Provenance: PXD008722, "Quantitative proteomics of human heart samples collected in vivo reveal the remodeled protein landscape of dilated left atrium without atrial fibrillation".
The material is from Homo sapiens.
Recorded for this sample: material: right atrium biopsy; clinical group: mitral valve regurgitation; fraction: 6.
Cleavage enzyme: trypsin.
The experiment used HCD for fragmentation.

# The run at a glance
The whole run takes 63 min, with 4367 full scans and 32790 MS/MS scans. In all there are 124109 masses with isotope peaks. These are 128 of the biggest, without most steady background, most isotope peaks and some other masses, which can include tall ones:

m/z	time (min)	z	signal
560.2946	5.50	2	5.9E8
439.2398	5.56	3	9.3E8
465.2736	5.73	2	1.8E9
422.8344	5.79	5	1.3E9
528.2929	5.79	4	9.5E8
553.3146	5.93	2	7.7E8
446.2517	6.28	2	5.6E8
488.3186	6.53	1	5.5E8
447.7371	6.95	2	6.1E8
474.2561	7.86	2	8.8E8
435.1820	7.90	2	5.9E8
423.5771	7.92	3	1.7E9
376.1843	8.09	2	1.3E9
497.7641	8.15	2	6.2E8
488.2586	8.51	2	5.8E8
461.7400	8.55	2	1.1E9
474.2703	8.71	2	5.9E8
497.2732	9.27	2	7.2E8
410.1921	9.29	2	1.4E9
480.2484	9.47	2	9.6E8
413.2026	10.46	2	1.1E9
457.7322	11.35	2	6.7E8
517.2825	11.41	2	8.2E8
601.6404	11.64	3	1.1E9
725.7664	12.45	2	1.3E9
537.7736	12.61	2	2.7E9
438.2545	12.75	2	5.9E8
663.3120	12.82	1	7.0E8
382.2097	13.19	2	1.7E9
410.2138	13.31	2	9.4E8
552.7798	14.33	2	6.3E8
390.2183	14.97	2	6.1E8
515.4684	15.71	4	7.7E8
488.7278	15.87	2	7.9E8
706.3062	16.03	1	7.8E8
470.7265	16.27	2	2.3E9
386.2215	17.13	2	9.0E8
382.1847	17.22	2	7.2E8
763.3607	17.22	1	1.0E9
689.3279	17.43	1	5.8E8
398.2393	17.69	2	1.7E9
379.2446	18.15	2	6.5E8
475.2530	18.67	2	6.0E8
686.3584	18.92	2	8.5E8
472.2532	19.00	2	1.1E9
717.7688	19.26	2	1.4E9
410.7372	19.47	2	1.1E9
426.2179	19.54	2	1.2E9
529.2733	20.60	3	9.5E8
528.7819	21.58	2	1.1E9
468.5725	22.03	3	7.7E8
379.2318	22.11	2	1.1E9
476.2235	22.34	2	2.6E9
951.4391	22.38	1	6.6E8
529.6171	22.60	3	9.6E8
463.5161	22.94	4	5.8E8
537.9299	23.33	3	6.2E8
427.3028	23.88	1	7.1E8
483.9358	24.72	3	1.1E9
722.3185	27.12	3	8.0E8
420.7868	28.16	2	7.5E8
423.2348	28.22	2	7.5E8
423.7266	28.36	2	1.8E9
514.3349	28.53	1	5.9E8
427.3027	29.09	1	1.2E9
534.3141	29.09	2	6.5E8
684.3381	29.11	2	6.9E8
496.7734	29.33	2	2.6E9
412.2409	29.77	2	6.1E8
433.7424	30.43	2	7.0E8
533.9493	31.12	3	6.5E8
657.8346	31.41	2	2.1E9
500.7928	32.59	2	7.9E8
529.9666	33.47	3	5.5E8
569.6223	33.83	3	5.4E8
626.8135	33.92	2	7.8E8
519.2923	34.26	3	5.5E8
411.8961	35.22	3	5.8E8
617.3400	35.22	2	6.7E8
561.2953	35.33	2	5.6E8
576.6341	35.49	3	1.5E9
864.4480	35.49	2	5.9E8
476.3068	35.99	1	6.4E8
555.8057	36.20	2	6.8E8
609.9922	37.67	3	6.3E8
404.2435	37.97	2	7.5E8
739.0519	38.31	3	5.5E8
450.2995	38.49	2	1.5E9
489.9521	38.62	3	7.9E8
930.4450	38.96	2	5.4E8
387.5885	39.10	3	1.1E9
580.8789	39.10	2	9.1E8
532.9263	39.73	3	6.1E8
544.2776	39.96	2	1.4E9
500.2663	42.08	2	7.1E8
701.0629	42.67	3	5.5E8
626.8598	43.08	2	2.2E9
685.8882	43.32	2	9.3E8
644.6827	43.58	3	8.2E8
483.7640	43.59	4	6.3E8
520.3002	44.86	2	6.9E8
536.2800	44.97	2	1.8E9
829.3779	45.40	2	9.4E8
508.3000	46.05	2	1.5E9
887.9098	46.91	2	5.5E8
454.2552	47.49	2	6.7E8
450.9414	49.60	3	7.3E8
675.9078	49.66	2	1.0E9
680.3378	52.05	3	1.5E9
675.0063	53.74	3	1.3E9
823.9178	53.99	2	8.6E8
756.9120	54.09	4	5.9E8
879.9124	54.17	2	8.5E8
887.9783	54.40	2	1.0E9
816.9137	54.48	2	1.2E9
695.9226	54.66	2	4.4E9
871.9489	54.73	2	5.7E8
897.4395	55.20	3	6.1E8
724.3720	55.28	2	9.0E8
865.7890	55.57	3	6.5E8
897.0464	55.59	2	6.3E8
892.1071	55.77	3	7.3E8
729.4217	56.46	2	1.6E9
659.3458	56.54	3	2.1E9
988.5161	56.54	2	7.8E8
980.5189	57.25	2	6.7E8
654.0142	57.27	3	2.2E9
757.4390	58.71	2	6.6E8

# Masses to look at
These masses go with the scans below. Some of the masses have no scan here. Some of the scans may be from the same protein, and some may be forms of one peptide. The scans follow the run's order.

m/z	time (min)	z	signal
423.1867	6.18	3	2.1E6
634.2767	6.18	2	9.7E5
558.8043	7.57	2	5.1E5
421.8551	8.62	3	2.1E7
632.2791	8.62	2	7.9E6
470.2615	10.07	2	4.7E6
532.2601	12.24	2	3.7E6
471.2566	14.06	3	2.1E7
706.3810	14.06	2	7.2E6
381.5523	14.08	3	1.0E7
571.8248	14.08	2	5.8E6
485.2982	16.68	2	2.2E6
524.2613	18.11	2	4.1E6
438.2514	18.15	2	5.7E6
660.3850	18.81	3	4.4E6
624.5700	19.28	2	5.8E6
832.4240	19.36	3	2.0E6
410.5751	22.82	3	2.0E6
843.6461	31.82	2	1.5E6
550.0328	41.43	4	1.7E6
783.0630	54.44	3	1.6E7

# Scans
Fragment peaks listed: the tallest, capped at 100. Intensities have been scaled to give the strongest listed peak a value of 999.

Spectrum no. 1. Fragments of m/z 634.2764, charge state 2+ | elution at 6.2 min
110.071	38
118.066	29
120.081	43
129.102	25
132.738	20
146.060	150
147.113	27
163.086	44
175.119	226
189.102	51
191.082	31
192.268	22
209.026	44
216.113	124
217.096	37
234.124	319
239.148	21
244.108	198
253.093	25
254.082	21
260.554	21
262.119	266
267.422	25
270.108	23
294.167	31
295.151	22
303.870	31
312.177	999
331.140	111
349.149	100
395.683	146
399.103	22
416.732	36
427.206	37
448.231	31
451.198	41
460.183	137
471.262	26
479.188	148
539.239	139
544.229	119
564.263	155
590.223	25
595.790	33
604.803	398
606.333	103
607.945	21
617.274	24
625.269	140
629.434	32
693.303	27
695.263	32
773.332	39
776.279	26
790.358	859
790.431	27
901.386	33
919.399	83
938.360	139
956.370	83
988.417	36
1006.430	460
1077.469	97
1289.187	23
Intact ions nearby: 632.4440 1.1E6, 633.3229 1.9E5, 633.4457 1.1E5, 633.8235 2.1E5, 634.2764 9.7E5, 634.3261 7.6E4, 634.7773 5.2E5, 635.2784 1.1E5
Assigned peaks: 175.119 (y(1) +R), 312.177 (y(2) +H), 427.206 (y(3) +D), 564.263 (y(4) +H), 693.303 (y(5) +E), 790.358 (y(6) +P), 395.683 (y(6)^2), 919.399 (y(7) +E), 1006.430 (y(8) +S), 1077.469 (y(9) +A), 539.239 (y(9)^2), 262.119 (b(2) +W[+3.9949]A), 349.149 (b(3) +S), 956.370 (b(8)), 294.167 (y(2)-H2O), 295.151 (y(2)-NH3), 773.332 (y(6)-NH3), 901.386 (y(7)-H2O), 451.198 (y(7)-H2O^2), 988.417 (y(8)-H2O), 244.108 (b(2)-H2O), 331.140 (b(3)-H2O), 460.183 (b(4)-H2O), 938.360 (b(8)-H2O), 163.086 (a(1)), 234.124 (a(2)), 625.269 (parent-H2O^2), 253.093 (internal HD), 479.188 (internal PEHD), 110.071 (immonium H)
Candidate sequences: {"W[+3.9949]ASEPEHDHR": "90%"}

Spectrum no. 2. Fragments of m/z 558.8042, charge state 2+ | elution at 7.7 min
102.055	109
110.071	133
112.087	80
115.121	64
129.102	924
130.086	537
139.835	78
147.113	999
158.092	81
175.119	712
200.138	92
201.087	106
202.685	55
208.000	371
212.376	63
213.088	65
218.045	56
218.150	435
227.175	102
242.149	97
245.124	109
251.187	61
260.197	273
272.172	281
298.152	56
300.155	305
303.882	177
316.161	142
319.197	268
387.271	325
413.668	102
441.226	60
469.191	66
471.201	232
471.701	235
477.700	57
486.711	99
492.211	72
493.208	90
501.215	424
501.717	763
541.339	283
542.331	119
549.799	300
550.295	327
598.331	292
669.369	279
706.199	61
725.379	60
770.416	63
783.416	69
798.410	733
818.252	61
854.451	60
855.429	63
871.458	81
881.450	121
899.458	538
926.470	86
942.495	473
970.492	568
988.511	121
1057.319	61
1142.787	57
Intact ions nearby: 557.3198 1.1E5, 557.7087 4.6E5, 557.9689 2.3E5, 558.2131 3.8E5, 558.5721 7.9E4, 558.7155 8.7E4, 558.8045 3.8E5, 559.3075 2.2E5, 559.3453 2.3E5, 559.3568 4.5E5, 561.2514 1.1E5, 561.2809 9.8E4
Assigned peaks: 147.113 (y(1) +K), 218.150 (y(2) +A), 319.197 (y(3) +T), 598.331 (b(5)), 669.369 (b(6) +A), 798.410 (b(7) +E), 899.458 (b(8) +T), 970.492 (b(9) +A), 129.102 (y(1)-H2O), 130.086 (y(1)-NH3), 200.138 (y(2)-H2O), 942.495 (y(9)-H2O), 881.450 (b(8)-H2O), 441.226 (b(8)-H2O^2), 770.416 (a(7)), 871.458 (a(8)), 549.799 (parent-H2O^2), 550.295 (parent-NH3^2), 201.087 (internal AE), 242.149 (internal LQ), 102.055 (immonium E), 112.087 (immonium R-NH3)
Candidate sequences: {"RLQAEAETAK": "85%"}

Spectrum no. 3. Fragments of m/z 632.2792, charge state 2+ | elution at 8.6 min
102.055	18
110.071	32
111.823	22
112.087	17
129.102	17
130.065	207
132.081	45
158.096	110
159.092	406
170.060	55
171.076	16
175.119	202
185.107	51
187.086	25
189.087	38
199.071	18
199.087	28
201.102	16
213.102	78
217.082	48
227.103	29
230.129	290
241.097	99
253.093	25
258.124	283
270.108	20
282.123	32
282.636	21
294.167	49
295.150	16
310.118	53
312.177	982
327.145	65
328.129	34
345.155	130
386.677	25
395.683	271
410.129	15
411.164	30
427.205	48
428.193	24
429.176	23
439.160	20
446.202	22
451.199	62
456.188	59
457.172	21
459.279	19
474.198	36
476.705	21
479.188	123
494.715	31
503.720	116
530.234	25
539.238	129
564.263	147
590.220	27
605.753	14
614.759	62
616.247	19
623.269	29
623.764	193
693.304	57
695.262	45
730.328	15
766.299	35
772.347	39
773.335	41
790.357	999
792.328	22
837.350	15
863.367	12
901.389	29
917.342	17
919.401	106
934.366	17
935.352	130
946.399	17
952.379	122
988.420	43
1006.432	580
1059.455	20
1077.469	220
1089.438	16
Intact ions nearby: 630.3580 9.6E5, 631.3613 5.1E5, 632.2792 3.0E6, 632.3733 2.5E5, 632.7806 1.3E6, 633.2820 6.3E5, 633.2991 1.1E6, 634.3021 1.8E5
Relative to scan 1, this peptide measures about 3.99 Da lighter. Shared peaks include scan 1's y(4), y(5), y(6), y(6)^2, y(7), y(8), y(9) and y(9)^2. Moved by the same mass: that scan's b(2) to 258.124, b(3) to 345.155, b(8) to 952.379.
Assigned peaks: 175.119 (y(1) +R), 312.177 (y(2) +H), 427.205 (y(3) +D), 564.263 (y(4) +H), 693.304 (y(5) +E), 790.357 (y(6) +P), 395.683 (y(6)^2), 919.401 (y(7) +E), 1006.432 (y(8) +S), 503.720 (y(8)^2), 1077.469 (y(9) +A), 539.238 (y(9)^2), 258.124 (b(2) +WA), 345.155 (b(3) +S), 474.198 (b(4) +E), 837.350 (b(7) +PEH), 952.379 (b(8) +D), 1089.438 (b(9) +H), 294.167 (y(2)-H2O), 295.150 (y(2)-NH3), 772.347 (y(6)-H2O), 773.335 (y(6)-NH3), 386.677 (y(6)-H2O^2), 901.389 (y(7)-H2O), 451.199 (y(7)-H2O^2), 988.420 (y(8)-H2O), 494.715 (y(8)-H2O^2), 1059.455 (y(9)-H2O), 530.234 (y(9)-H2O^2), 327.145 (b(3)-H2O), 456.188 (b(4)-H2O), 934.366 (b(8)-H2O), 230.129 (a(2)), 446.202 (a(4)), 623.269 (parent-H2O^2), 623.764 (parent-NH3^2), 189.087 (internal SE-CO), 199.071 (internal SE-H2O), 217.082 (internal SE), 227.103 (internal EP), 253.093 (internal HD), 479.188 (internal PEHD), 616.247 (internal PEHDH), 102.055 (immonium E), 110.071 (immonium H), 112.087 (immonium R-NH3), 159.092 (immonium W)
Candidate sequences: {"WASEPEHDHR": "99%"}

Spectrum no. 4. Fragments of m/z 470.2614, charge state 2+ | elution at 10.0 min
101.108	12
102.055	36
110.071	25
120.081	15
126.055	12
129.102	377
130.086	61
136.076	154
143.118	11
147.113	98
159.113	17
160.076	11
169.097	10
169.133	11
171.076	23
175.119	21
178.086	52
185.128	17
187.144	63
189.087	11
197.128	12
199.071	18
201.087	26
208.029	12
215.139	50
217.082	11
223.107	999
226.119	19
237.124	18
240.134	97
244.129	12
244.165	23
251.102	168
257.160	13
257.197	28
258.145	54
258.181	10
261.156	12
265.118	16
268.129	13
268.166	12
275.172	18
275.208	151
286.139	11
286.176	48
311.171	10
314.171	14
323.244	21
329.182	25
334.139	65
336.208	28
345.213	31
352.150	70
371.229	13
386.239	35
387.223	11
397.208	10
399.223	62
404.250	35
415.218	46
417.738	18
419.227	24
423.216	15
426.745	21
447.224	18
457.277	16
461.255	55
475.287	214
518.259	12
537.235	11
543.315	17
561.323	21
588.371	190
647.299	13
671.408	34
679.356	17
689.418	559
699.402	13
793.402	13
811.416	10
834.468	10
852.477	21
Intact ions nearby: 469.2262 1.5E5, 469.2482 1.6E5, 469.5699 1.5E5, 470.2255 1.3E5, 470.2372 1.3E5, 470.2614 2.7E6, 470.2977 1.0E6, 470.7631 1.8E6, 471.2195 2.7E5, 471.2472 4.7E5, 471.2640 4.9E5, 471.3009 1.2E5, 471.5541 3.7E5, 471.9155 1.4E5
Assigned peaks: 147.113 (y(1) +K), 275.208 (y(2) +K), 404.250 (y(3) +E), 475.287 (y(4) +A), 588.371 (y(5) +L), 689.418 (y(6) +T), 345.213 (y(6)^2), 852.477 (y(7) +Y), 426.745 (y(7)^2), 251.102 (b(2) +SY), 352.150 (b(3) +T), 793.402 (b(7)), 397.208 (b(7)^2), 129.102 (y(1)-H2O), 130.086 (y(1)-NH3), 257.197 (y(2)-H2O), 258.181 (y(2)-NH3), 386.239 (y(3)-H2O), 387.223 (y(3)-NH3), 457.277 (y(4)-H2O), 286.176 (y(5)-NH3^2), 671.408 (y(6)-H2O), 336.208 (y(6)-H2O^2), 834.468 (y(7)-H2O), 417.738 (y(7)-H2O^2), 334.139 (b(3)-H2O), 447.224 (b(4)-H2O), 518.259 (b(5)-H2O), 647.299 (b(6)-H2O), 223.107 (a(2)), 461.255 (parent-H2O^2), 185.128 (internal LA), 187.144 (internal TL-CO), 197.128 (internal TL-H2O), 201.087 (internal AE), 215.139 (internal TL), 237.124 (internal YT-CO), 240.134 (internal EK-H2O), 258.145 (internal EK), 265.118 (internal YT), 311.171 (internal AEK-H2O), 314.171 (internal LAE), 329.182 (internal AEK), 415.218 (internal TLAE), 101.108 (immonium K), 102.055 (immonium E), 136.076 (immonium Y)
Candidate sequences: {"SYTLAEKK": "99%"}

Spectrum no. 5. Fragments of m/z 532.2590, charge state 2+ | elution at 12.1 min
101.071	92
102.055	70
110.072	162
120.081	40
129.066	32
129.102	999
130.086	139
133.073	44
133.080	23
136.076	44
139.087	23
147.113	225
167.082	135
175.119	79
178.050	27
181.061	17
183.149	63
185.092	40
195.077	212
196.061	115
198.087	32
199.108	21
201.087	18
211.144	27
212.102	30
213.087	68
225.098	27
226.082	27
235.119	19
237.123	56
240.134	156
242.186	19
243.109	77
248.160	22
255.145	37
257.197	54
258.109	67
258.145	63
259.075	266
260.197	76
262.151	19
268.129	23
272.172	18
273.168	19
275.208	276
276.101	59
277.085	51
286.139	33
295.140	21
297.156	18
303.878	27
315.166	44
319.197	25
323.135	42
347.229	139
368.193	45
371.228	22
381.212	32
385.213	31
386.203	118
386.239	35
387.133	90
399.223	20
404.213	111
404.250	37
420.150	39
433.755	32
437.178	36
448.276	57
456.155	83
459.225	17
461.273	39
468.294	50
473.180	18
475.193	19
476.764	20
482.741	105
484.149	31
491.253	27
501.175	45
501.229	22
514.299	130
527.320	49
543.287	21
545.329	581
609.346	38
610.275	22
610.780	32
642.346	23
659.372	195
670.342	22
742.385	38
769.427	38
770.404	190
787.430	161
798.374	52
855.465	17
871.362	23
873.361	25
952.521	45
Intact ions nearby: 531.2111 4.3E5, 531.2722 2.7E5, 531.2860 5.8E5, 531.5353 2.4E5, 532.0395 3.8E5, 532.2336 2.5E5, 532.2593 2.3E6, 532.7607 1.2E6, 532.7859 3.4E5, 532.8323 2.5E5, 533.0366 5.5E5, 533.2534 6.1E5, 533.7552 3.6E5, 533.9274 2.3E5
Assigned peaks: 147.113 (y(1) +K), 260.197 (y(2) +L), 347.229 (y(3) +S), 448.276 (y(4) +T), 545.329 (y(5) +P), 273.168 (y(5)^2), 659.372 (y(6) +N), 787.430 (y(7) +Q), 277.085 (b(2) +EM[+15.9949]), 129.102 (y(1)-H2O), 130.086 (y(1)-NH3), 242.186 (y(2)-H2O), 527.320 (y(5)-H2O), 642.346 (y(6)-NH3), 769.427 (y(7)-H2O), 770.404 (y(7)-NH3), 385.213 (y(7)-H2O^2), 459.225 (y(8)-NH3^2), 213.087 (b(2)-CH4SO), 259.075 (b(2)-H2O), 387.133 (b(3)-H2O), 501.175 (b(4)-H2O), 102.055 (a(1)), 268.129 (internal PTS-H2O), 286.139 (internal PTS), 399.223 (internal PTSL), 101.071 (immonium Q)
Candidate sequences: {"EM[+15.9949]QNPTSLK": "99%"}

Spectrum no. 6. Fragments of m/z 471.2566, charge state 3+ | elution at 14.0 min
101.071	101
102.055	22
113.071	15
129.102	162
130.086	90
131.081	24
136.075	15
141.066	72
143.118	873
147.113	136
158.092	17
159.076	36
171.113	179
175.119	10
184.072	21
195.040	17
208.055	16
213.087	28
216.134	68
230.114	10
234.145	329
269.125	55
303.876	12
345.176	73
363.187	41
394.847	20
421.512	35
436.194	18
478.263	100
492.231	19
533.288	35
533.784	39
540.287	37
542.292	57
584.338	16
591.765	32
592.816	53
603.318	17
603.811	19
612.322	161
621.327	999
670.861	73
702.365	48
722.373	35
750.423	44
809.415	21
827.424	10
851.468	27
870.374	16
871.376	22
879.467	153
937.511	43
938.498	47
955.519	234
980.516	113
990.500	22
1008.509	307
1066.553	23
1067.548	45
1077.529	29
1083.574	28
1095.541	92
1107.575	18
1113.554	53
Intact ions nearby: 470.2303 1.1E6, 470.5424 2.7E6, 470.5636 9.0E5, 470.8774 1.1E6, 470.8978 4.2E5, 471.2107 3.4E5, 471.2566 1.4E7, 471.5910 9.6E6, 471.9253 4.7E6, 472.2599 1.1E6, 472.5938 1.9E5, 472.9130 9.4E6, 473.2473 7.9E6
Assigned peaks: 147.113 (y(1) +K), 234.145 (y(2) +S), 363.187 (y(3) +E), 492.231 (y(4) +E), 702.365 (y(6) +PL), 955.519 (y(8) +PR), 478.263 (y(8)^2), 1083.574 (y(9) +Q), 542.292 (y(9)^2), 592.816 (y(10)^2 +T), 621.327 (y(11)^2 +G), 670.861 (y(12)^2 +V), 171.113 (b(2) +AV), 129.102 (y(1)-H2O), 130.086 (y(1)-NH3), 216.134 (y(2)-H2O), 345.176 (y(3)-H2O), 937.511 (y(8)-H2O), 938.498 (y(8)-NH3), 1066.553 (y(9)-NH3), 533.288 (y(9)-H2O^2), 533.784 (y(9)-NH3^2), 612.322 (y(11)-H2O^2), 143.118 (a(2)), 131.081 (internal GT-CO), 141.066 (internal GT-H2O), 159.076 (internal GT), 230.114 (internal TQ), 101.071 (immonium Q), 102.055 (immonium E)
Candidate sequences: {"AVGTQPRPLEESK": "99%"}

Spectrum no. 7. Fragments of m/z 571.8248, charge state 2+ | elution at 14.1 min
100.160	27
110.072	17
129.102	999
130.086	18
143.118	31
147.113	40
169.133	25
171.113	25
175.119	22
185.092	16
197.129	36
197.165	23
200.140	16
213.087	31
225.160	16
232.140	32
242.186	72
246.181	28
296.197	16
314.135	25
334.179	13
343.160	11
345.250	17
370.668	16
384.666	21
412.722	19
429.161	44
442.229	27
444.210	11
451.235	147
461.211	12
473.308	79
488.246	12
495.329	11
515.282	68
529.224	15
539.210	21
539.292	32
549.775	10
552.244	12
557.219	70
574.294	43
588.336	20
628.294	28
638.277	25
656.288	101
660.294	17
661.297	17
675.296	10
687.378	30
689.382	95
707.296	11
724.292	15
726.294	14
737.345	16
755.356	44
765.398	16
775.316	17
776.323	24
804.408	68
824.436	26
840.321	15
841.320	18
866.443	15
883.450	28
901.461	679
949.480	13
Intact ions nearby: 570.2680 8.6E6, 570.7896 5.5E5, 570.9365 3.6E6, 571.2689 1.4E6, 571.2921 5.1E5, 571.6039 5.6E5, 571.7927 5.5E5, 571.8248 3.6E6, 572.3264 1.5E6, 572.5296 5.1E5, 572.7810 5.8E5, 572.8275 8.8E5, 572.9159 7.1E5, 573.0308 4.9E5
Assigned peaks: 147.113 (y(1) +K), 246.181 (y(2) +V), 345.250 (y(3) +V), 473.308 (y(5) +GA), 588.336 (y(6) +N[+0.9840]), 689.382 (y(7) +T), 804.408 (y(8) +D), 901.461 (y(9) +P), 451.235 (y(9)^2), 515.282 (y(10)^2 +K), 242.186 (b(2) +IK), 129.102 (y(1)-H2O), 130.086 (y(1)-NH3), 883.450 (y(9)-H2O), 442.229 (y(9)-H2O^2), 225.160 (b(2)-NH3), 314.135 (internal PDT), 343.160 (internal N[+0.9840]GAV), 429.161 (internal PDTN[+0.9840]), 557.219 (internal PDTN[+0.9840]GA)
Candidate sequences: {"IKPDTN[+0.9840]GAVVK": "99%"}

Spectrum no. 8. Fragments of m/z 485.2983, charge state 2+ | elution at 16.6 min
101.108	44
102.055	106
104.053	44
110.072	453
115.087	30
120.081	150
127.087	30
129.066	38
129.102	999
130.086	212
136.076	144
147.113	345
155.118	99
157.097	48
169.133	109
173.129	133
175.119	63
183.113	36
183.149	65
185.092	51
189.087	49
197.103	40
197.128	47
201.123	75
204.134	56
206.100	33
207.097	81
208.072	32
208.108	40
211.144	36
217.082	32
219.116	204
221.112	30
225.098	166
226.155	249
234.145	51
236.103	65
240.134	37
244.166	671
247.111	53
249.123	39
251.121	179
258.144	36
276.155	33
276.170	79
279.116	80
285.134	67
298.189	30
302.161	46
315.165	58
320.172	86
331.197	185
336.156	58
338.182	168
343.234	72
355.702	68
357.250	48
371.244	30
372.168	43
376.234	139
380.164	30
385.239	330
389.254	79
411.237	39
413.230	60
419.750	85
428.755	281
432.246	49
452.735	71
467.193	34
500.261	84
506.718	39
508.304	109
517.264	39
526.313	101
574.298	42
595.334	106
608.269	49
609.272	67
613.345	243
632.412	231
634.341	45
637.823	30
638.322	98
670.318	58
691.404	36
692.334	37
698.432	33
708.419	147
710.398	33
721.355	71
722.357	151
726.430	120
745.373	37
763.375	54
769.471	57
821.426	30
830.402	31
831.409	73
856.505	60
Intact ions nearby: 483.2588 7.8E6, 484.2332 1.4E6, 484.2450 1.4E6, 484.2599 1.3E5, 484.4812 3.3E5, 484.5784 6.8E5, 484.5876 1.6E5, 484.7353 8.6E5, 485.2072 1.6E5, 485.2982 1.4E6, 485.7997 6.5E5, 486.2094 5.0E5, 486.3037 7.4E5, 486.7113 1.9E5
Assigned peaks: 147.113 (y(1) +K), 244.166 (y(2) +P), 357.250 (y(3) +I), 632.412 (y(5) +FK), 769.471 (y(6) +H), 385.239 (y(6)^2), 856.505 (y(7) +S), 428.755 (y(7)^2), 201.123 (b(2) +IS), 338.182 (b(3) +H), 613.345 (b(5) +FK), 726.430 (b(6) +I), 129.102 (y(1)-H2O), 130.086 (y(1)-NH3), 226.155 (y(2)-H2O), 419.750 (y(7)-H2O^2), 183.113 (b(2)-H2O), 320.172 (b(3)-H2O), 595.334 (b(5)-H2O), 708.419 (b(6)-H2O), 173.129 (a(2)), 698.432 (a(6)), 372.168 (internal SHF), 389.254 (internal FKI), 413.230 (internal HFK), 500.261 (internal SHFK), 526.313 (internal HFKI), 101.108 (immonium K), 110.072 (immonium H), 120.081 (immonium F)
Candidate sequences: {"ISHFKIPK": "99%"}

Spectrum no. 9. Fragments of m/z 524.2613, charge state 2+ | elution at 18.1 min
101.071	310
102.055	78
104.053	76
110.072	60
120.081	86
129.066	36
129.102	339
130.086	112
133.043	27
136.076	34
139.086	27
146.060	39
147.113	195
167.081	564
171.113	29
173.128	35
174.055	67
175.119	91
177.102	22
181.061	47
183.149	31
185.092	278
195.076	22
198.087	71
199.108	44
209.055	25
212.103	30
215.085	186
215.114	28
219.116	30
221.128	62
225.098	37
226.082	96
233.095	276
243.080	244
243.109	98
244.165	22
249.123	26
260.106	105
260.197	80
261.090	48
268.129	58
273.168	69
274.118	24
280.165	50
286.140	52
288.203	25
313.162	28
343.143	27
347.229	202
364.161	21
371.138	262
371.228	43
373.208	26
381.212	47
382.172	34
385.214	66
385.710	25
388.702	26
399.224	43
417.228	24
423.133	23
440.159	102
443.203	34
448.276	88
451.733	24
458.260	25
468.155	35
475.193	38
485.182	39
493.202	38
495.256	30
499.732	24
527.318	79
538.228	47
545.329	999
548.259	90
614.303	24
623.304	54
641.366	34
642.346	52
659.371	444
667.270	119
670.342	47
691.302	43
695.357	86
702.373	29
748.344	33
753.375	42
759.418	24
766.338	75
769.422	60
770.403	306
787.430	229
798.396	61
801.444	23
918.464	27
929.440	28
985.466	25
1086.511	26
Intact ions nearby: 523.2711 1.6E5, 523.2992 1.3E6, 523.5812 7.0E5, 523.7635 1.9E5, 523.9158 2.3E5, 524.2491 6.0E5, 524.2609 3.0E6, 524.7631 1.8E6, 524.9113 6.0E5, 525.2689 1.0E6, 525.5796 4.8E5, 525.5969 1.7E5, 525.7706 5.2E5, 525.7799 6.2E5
Relative to scan 5, this peptide measures about 16.00 Da lighter. Recurring here: scan 5's y(1), y(2), y(3), y(4), y(5), y(5)^2, y(6) and y(7). Shifted by that mass: scan 5's b(2) to 261.090.
Assigned peaks: 147.113 (y(1) +K), 260.197 (y(2) +L), 347.229 (y(3) +S), 448.276 (y(4) +T), 545.329 (y(5) +P), 273.168 (y(5)^2), 659.371 (y(6) +N), 787.430 (y(7) +Q), 918.464 (y(8) +M), 261.090 (b(2) +EM), 129.102 (y(1)-H2O), 130.086 (y(1)-NH3), 527.318 (y(5)-H2O), 641.366 (y(6)-H2O), 642.346 (y(6)-NH3), 769.422 (y(7)-H2O), 770.403 (y(7)-NH3), 385.214 (y(7)-H2O^2), 243.080 (b(2)-H2O), 371.138 (b(3)-H2O), 485.182 (b(4)-H2O), 102.055 (a(1)), 233.095 (a(2)), 171.113 (internal PT-CO), 199.108 (internal PT), 212.103 (internal NP), 215.114 (internal QN-CO), 243.109 (internal QN), 260.106 (internal MQ), 268.129 (internal PTS-H2O), 286.140 (internal PTS), 399.224 (internal PTSL), 101.071 (immonium Q), 104.053 (immonium M)
Candidate sequences: {"EMQNPTSLK": "99%"}

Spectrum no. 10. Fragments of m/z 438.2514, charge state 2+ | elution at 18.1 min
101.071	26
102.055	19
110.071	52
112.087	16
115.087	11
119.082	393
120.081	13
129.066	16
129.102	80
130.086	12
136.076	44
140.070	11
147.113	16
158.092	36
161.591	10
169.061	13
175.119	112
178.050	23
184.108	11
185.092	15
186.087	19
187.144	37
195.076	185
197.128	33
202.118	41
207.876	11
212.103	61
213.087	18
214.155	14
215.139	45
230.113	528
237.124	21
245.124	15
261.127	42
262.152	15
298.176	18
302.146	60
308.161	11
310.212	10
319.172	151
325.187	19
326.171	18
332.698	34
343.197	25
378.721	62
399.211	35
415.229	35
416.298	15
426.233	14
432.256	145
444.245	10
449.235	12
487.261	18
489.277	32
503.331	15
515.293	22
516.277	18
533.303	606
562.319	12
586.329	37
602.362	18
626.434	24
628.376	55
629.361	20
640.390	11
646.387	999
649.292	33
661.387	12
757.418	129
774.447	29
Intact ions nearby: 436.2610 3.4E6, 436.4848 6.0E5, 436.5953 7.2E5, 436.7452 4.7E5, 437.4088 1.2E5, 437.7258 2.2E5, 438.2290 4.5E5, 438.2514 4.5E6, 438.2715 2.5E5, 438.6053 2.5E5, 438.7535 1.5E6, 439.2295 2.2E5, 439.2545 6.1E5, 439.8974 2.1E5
Assigned peaks: 175.119 (y(1) +R), 262.152 (y(2) +S), 319.172 (y(3) +G), 432.256 (y(4) +L), 533.303 (y(5) +T), 646.387 (y(6) +I), 774.447 (y(7) +Q), 230.113 (b(2) +TQ), 343.197 (b(3) +I), 444.245 (b(4) +T), 158.092 (y(1)-NH3), 245.124 (y(2)-NH3), 302.146 (y(3)-NH3), 415.229 (y(4)-NH3), 515.293 (y(5)-H2O), 516.277 (y(5)-NH3), 628.376 (y(6)-H2O), 629.361 (y(6)-NH3), 757.418 (y(7)-NH3), 378.721 (y(7)-H2O^2), 212.103 (b(2)-H2O), 213.087 (b(2)-NH3), 325.187 (b(3)-H2O), 326.171 (b(3)-NH3), 426.233 (b(4)-H2O), 202.118 (a(2)), 187.144 (internal IT-CO), 197.128 (internal IT-H2O), 215.139 (internal IT), 101.071 (immonium Q), 112.087 (immonium R-NH3)
Candidate sequences: {"TQITLGSR": "99%"}

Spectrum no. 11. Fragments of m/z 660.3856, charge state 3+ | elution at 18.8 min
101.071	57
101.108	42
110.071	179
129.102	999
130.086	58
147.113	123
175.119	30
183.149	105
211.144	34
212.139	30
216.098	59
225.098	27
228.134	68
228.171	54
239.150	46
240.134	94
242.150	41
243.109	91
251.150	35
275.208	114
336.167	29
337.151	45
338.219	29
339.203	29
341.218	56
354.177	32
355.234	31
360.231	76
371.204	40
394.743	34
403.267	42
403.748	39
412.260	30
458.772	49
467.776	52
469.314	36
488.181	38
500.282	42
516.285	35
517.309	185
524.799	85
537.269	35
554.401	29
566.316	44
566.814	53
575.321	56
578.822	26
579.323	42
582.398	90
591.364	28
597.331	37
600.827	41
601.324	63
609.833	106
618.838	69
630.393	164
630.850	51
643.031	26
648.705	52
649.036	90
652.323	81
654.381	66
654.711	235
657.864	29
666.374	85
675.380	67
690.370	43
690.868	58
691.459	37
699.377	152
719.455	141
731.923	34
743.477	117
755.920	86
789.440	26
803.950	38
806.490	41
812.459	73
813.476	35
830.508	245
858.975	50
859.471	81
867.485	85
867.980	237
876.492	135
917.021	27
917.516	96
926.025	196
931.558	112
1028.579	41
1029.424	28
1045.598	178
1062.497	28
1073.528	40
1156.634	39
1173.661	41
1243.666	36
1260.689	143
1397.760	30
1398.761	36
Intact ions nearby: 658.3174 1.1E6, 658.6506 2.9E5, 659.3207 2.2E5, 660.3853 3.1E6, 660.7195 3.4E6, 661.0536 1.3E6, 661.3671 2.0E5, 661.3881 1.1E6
Assigned peaks: none made
Candidate sequences: not identified

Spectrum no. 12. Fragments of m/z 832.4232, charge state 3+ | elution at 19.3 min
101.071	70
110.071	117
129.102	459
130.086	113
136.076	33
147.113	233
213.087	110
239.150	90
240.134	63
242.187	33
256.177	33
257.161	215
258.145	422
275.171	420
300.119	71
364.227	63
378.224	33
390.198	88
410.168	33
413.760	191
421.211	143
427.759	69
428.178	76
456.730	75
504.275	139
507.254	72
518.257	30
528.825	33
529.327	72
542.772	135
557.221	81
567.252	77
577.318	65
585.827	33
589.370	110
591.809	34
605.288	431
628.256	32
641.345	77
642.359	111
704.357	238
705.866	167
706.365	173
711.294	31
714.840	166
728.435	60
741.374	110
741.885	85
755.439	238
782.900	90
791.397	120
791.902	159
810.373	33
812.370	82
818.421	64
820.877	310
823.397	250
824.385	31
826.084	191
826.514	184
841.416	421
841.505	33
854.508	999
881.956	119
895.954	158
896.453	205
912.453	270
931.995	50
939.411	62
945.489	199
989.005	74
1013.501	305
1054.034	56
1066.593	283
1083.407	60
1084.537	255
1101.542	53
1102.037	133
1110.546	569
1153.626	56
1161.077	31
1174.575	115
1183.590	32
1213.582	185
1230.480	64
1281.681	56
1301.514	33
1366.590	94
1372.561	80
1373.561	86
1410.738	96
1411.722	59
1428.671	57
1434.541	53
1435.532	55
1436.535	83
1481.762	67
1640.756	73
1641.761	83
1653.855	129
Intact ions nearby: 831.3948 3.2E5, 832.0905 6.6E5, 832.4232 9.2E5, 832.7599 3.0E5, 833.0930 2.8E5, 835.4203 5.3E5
Assigned peaks: 147.113 (y(1) +K), 275.171 (y(2) +Q), 390.198 (y(3) +D), 518.257 (y(4) +Q), 605.288 (y(5) +S), 704.357 (y(6) +V), 841.416 (y(7) +H), 421.211 (y(7)^2), 912.453 (y(8) +A), 456.730 (y(8)^2), 1013.501 (y(9) +T), 507.254 (y(9)^2), 1084.537 (y(10) +A), 542.772 (y(10)^2), 1213.582 (y(11) +E), 1428.671 (y(13) +SQ), 714.840 (y(13)^2), 1640.756 (y(15) +PD), 820.877 (y(15)^2), 256.177 (b(2) +VR), 257.161 (b(4)^2 +KE), 642.359 (b(5) +E), 755.439 (b(6) +I), 378.224 (b(6)^2), 854.508 (b(7) +V), 427.759 (b(7)^2), 1066.593 (b(9) +PD), 1153.626 (b(10) +S), 577.318 (b(10)^2), 1281.681 (b(11) +Q), 641.345 (b(11)^2), 705.866 (b(12)^2 +E), 1481.762 (b(13) +A), 791.902 (b(14)^2 +T), 1653.855 (b(15) +A), 895.954 (b(16)^2 +H), 945.489 (b(17)^2 +V), 989.005 (b(18)^2 +S), 1110.546 (b(20)^2 +QD), 1174.575 (b(21)^2 +Q), 129.102 (y(1)-H2O), 130.086 (y(1)-NH3), 258.145 (y(2)-NH3), 824.385 (y(7)-NH3), 812.370 (y(15)-NH3^2), 239.150 (b(2)-NH3), 782.900 (b(14)-H2O^2), 818.421 (b(15)-H2O^2), 1101.542 (b(20)-H2O^2), 1102.037 (b(20)-NH3^2), 826.514 (a(7)), 826.084 (parent-H2O^3), 213.087 (internal PD), 300.119 (internal PDS), 428.178 (internal PDSQ), 557.221 (internal PDSQE), 628.256 (internal PDSQEA), 101.071 (immonium Q), 110.071 (immonium H), 706.365 (b(12)^2+i), 896.453 (b(16)^2+i), 1641.761 (y(15)+i)
Candidate sequences: {"VRKEEIVPDSQEATAHVSQDQK as its M+1 isotope": "99%"}

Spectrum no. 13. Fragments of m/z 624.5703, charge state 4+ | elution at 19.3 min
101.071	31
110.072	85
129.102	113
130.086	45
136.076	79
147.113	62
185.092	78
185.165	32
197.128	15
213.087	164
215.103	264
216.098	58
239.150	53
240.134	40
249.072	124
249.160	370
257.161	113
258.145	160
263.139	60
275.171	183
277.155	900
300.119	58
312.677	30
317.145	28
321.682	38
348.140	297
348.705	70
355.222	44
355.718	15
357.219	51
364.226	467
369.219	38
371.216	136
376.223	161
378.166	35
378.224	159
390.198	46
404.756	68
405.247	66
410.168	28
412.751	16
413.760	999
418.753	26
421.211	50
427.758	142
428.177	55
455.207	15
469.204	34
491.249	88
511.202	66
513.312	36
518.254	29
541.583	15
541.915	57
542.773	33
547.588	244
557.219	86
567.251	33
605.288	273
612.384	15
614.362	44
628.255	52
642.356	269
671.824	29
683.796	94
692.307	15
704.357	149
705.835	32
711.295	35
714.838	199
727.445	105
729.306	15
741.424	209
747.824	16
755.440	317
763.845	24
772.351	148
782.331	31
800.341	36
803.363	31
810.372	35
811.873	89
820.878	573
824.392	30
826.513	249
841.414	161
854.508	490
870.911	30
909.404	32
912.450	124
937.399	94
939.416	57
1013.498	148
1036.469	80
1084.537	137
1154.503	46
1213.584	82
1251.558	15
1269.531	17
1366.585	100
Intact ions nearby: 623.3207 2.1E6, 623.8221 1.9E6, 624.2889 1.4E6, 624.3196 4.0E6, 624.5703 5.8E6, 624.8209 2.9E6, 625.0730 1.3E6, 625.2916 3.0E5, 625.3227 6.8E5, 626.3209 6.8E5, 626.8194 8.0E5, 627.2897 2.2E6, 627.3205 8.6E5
Assigned peaks: 147.113 (y(1) +K), 275.171 (y(2) +Q), 390.198 (y(3) +D), 518.254 (y(4) +Q), 605.288 (y(5) +S), 704.357 (y(6) +V), 841.414 (y(7) +H), 421.211 (y(7)^2), 912.450 (y(8) +A), 1013.498 (y(9) +T), 1084.537 (y(10) +A), 542.773 (y(10)^2), 1213.584 (y(11) +E), 714.838 (y(13)^2 +SQ), 772.351 (y(14)^2 +D), 820.878 (y(15)^2 +P), 547.588 (y(15)^3), 513.312 (b(4)), 257.161 (b(4)^2), 642.356 (b(5) +E), 321.682 (b(5)^2), 755.440 (b(6) +I), 378.224 (b(6)^2), 854.508 (b(7) +V), 427.758 (b(7)^2), 129.102 (y(1)-H2O), 130.086 (y(1)-NH3), 258.145 (y(2)-NH3), 824.392 (y(7)-NH3), 705.835 (y(13)-H2O^2), 763.845 (y(14)-NH3^2), 811.873 (y(15)-H2O^2), 239.150 (b(2)-NH3), 312.677 (b(5)-H2O^2), 369.219 (b(6)-H2O^2), 418.753 (b(7)-H2O^2), 614.362 (a(5)), 727.445 (a(6)), 826.513 (a(7)), 185.092 (internal PD-CO), 197.128 (internal VP), 213.087 (internal PD), 216.098 (internal SQ), 300.119 (internal PDS), 428.177 (internal PDSQ), 557.219 (internal PDSQE), 628.255 (internal PDSQEA), 101.071 (immonium Q), 110.072 (immonium H)
Candidate sequences: {"VRKEEIVPDSQEATAHVSQDQK as its M+1 isotope": "99%"}

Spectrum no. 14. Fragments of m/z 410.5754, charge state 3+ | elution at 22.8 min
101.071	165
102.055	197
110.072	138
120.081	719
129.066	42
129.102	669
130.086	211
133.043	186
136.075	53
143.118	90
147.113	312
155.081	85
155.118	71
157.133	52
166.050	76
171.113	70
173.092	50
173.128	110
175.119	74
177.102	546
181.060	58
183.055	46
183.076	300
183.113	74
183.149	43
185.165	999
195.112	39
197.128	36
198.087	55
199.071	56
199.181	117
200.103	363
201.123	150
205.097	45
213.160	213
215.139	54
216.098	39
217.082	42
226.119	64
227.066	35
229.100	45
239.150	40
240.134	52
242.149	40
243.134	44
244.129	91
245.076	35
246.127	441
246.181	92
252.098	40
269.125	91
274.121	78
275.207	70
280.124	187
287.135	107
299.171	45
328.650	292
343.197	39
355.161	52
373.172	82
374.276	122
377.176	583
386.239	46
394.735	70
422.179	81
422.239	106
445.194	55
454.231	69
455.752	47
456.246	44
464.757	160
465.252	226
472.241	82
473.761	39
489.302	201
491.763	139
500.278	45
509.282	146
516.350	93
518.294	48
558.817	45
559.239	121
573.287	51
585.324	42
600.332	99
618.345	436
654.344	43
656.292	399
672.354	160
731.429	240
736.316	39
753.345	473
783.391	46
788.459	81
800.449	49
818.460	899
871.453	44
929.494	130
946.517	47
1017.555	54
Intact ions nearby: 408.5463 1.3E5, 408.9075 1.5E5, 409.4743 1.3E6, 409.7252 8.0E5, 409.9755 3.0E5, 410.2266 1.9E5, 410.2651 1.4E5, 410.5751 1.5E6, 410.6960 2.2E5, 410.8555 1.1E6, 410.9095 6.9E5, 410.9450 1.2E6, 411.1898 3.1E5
Assigned peaks: 147.113 (y(1) +K), 246.181 (y(2) +V), 374.276 (y(3) +K), 489.302 (y(4) +D), 618.345 (y(5) +E), 731.429 (y(6) +I), 818.460 (y(7) +S), 946.517 (y(8) +Q), 473.761 (y(8)^2), 1017.555 (y(9) +A), 509.282 (y(9)^2), 558.817 (y(10)^2 +V), 213.160 (b(2) +LV), 129.102 (y(1)-H2O), 130.086 (y(1)-NH3), 600.332 (y(5)-H2O), 800.449 (y(7)-H2O), 929.494 (y(8)-NH3), 464.757 (y(8)-H2O^2), 465.252 (y(8)-NH3^2), 500.278 (y(9)-H2O^2), 185.165 (a(2)), 269.125 (internal AQS-H2O), 287.135 (internal AQS), 299.171 (internal VAQ), 343.197 (internal DKV), 355.161 (internal EDK-H2O), 373.172 (internal EDK), 445.194 (internal SIED), 472.241 (internal EDKV), 101.071 (immonium Q), 102.055 (immonium E)
Candidate sequences: {"LVAQSIEDKVK": "99%"}
Probable co-eluting peptide: GFC[+57.0215]LPPHC[+57.0215]SR/3 at m/z 410.86, with 175.119 (y(1)), 205.097 (b(2)), 422.179 (y(3)), 559.239 (y(4)), 656.292 (y(5)), 753.345 (y(6))

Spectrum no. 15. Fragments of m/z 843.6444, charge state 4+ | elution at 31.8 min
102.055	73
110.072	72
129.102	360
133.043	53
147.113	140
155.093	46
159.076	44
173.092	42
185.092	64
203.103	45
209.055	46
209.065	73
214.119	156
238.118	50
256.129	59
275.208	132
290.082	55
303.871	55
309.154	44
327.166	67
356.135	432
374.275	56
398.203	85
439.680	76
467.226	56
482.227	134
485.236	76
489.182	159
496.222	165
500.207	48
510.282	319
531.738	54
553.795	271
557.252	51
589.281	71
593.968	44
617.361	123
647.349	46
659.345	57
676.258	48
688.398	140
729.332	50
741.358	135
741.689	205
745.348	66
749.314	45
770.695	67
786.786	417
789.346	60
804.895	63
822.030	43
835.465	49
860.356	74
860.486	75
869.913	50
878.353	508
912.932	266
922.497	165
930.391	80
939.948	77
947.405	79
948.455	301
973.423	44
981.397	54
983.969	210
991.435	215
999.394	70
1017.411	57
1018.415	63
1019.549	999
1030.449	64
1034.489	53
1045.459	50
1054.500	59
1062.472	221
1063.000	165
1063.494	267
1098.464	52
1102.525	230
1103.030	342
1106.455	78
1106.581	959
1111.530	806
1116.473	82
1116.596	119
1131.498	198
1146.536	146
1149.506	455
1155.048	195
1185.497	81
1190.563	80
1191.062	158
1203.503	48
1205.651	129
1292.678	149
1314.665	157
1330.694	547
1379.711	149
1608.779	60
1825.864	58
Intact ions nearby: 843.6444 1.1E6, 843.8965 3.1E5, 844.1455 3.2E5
Assigned peaks: 147.113 (y(1) +K), 275.208 (y(2) +K), 374.275 (y(3) +V), 617.361 (y(5) +NE), 688.398 (y(6) +A), 835.465 (y(7) +F), 922.497 (y(8) +S), 1019.549 (y(9) +P), 510.282 (y(9)^2), 1106.581 (y(10) +S), 553.795 (y(10)^2), 1205.651 (y(11) +V), 1292.678 (y(12) +S), 1379.711 (y(13) +S), 1608.779 (y(15) +ND), 804.895 (y(15)^2), 912.932 (y(17)^2 +SE), 948.455 (y(18)^2 +A), 983.969 (y(19)^2 +A), 1034.489 (y(20)^2 +T), 1063.000 (y(21)^2 +G), 1111.530 (y(22)^2 +P), 741.358 (y(22)^3), 1155.048 (y(23)^2 +S), 1190.563 (y(24)^2 +A), 203.103 (b(2) +TT), 589.281 (b(5) +KEE), 749.314 (b(6) +C[+57.0215]), 878.353 (b(7) +E), 439.680 (b(7)^2), 991.435 (b(8) +L), 496.222 (b(8)^2), 1062.472 (b(9) +A), 531.738 (b(9)^2), 1149.506 (b(10) +S), 129.102 (y(1)-H2O), 1054.500 (y(21)-NH3^2), 1102.525 (y(22)-H2O^2), 1146.536 (y(23)-NH3^2), 185.092 (b(2)-H2O), 973.423 (b(8)-H2O), 1045.459 (b(9)-NH3), 1131.498 (b(10)-H2O), 729.332 (b(14)-H2O^2), 930.391 (b(18)-NH3^2), 159.076 (internal AS), 173.092 (internal TA), 238.118 (internal ASP-H2O), 256.129 (internal ASP), 290.082 (internal EC[+57.0215]), 327.166 (internal PGTA), 398.203 (internal PGTAA), 485.236 (internal PGTAAS), 102.055 (immonium E), 133.043 (immonium C(cam)), 741.689 (y(22)^3+i), 1063.494 (y(21)^2+i), 1103.030 (y(22)-H2O^2+i), 1191.062 (y(24)^2+i)
Candidate sequences: {"TTKEEC[+57.0215]ELASPGTAASENDSSVSPSFANEVKK as its M+1 isotope": "99%"}

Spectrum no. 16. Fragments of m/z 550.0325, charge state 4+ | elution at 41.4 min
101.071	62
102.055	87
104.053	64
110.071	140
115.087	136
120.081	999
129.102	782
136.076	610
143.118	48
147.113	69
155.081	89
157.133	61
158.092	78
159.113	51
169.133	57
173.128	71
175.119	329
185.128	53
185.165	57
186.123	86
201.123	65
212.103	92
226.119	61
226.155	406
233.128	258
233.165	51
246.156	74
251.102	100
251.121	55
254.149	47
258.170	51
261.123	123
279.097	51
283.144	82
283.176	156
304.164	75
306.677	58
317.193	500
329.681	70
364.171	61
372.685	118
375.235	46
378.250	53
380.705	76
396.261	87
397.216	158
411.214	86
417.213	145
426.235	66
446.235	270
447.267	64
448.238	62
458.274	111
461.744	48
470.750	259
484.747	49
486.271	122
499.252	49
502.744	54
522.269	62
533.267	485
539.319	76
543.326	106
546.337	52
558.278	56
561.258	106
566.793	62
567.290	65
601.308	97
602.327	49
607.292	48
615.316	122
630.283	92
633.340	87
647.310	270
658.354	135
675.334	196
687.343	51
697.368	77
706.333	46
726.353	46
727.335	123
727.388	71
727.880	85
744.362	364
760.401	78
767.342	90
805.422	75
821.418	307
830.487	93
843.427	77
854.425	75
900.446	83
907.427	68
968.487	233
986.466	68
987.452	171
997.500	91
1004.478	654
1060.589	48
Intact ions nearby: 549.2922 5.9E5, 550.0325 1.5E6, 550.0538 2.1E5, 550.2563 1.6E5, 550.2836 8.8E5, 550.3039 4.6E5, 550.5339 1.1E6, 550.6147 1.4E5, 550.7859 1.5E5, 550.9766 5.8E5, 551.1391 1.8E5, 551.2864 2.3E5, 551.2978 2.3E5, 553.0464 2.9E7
Assigned peaks: 175.119 (y(1) +R), 246.156 (y(2) +A), 317.193 (y(3) +A), 446.235 (y(4) +E), 533.267 (y(5) +S), 647.310 (y(6) +N), 744.362 (y(7) +P), 372.685 (y(7)^2), 907.427 (y(8) +Y), 1004.478 (y(9) +P), 502.744 (y(9)^2), 566.793 (y(10)^2 +K), 615.316 (y(11)^2 +P), 155.081 (b(2) +PG), 283.176 (b(3) +K), 396.261 (b(4) +L), 543.326 (b(5) +F), 658.354 (b(6) +D), 329.681 (b(6)^2), 821.418 (b(7) +Y), 411.214 (b(7)^2), 968.487 (b(8) +F), 484.747 (b(8)^2), 158.092 (y(1)-NH3), 630.283 (y(6)-NH3), 726.353 (y(7)-H2O), 727.335 (y(7)-NH3), 364.171 (y(7)-NH3^2), 986.466 (y(9)-H2O), 987.452 (y(9)-NH3), 558.278 (y(10)-NH3^2), 378.250 (b(4)-H2O), 186.123 (internal GK), 212.103 (internal PN), 226.155 (internal PK), 233.128 (internal PY-CO), 251.102 (internal DY-CO), 261.123 (internal PY), 279.097 (internal DY), 486.271 (internal PKPY), 697.368 (internal PKPYPN), 102.055 (immonium E), 120.081 (immonium F), 136.076 (immonium Y), 567.290 (y(10)^2+i)
Candidate sequences: {"PGKLFDYFPKPYPNSEAAR": "99%"}

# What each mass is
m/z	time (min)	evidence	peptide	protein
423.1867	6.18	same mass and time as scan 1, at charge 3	W[+3.9949]ASEPEHDHR	CYC1
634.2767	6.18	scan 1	W[+3.9949]ASEPEHDHR	CYC1
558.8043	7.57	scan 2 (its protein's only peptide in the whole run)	RLQAEAETAK	SAMD12 (rests on one peptide)
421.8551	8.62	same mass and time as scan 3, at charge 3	WASEPEHDHR	CYC1
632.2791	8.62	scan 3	WASEPEHDHR	CYC1
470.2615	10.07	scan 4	SYTLAEKK	CMYA5
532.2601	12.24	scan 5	EM[+15.9949]QNPTSLK	CMYA5
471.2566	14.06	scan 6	AVGTQPRPLEESK	CMYA5
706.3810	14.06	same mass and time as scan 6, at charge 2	AVGTQPRPLEESK	CMYA5
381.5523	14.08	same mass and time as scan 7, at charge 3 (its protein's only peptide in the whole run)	IKPDTN[+0.9840]GAVVK	DDX19B (rests on one peptide)
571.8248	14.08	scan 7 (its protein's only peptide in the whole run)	IKPDTN[+0.9840]GAVVK	DDX19B (rests on one peptide)
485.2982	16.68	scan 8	ISHFKIPK	ACSF2
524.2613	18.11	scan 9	EMQNPTSLK	CMYA5
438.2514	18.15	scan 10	TQITLGSR	CMYA5
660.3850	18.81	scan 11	unknown	-
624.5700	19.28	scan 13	VRKEEIVPDSQEATAHVSQDQK as its M+1 isotope	CMYA5
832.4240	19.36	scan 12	VRKEEIVPDSQEATAHVSQDQK as its M+1 isotope	CMYA5
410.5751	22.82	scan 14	LVAQSIEDKVK	CMYA5
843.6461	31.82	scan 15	TTKEEC[+57.0215]ELASPGTAASENDSSVSPSFANEVKK as its M+1 isotope	CMYA5
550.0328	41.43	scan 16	PGKLFDYFPKPYPNSEAAR	CYC1
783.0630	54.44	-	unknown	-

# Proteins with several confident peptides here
- Scans 1, 3 and 16: 2 peptides of Cytochrome c1, heme protein, mitochondrial (CYC1, P08574). These scans cover residues 168-186 and 276-285 of its 325 residues.
- Scans 4, 5, 6, 9, 10, 12, 13, 14 and 15: 7 peptides of Cardiomyopathy-associated protein 5 (CMYA5, Q8N3K9). These scans cover residues 287-297, 393-424, 1204-1225, 2432-2440, 2464-2471, 2494-2501 and 2702-2714 of its 4069 residues.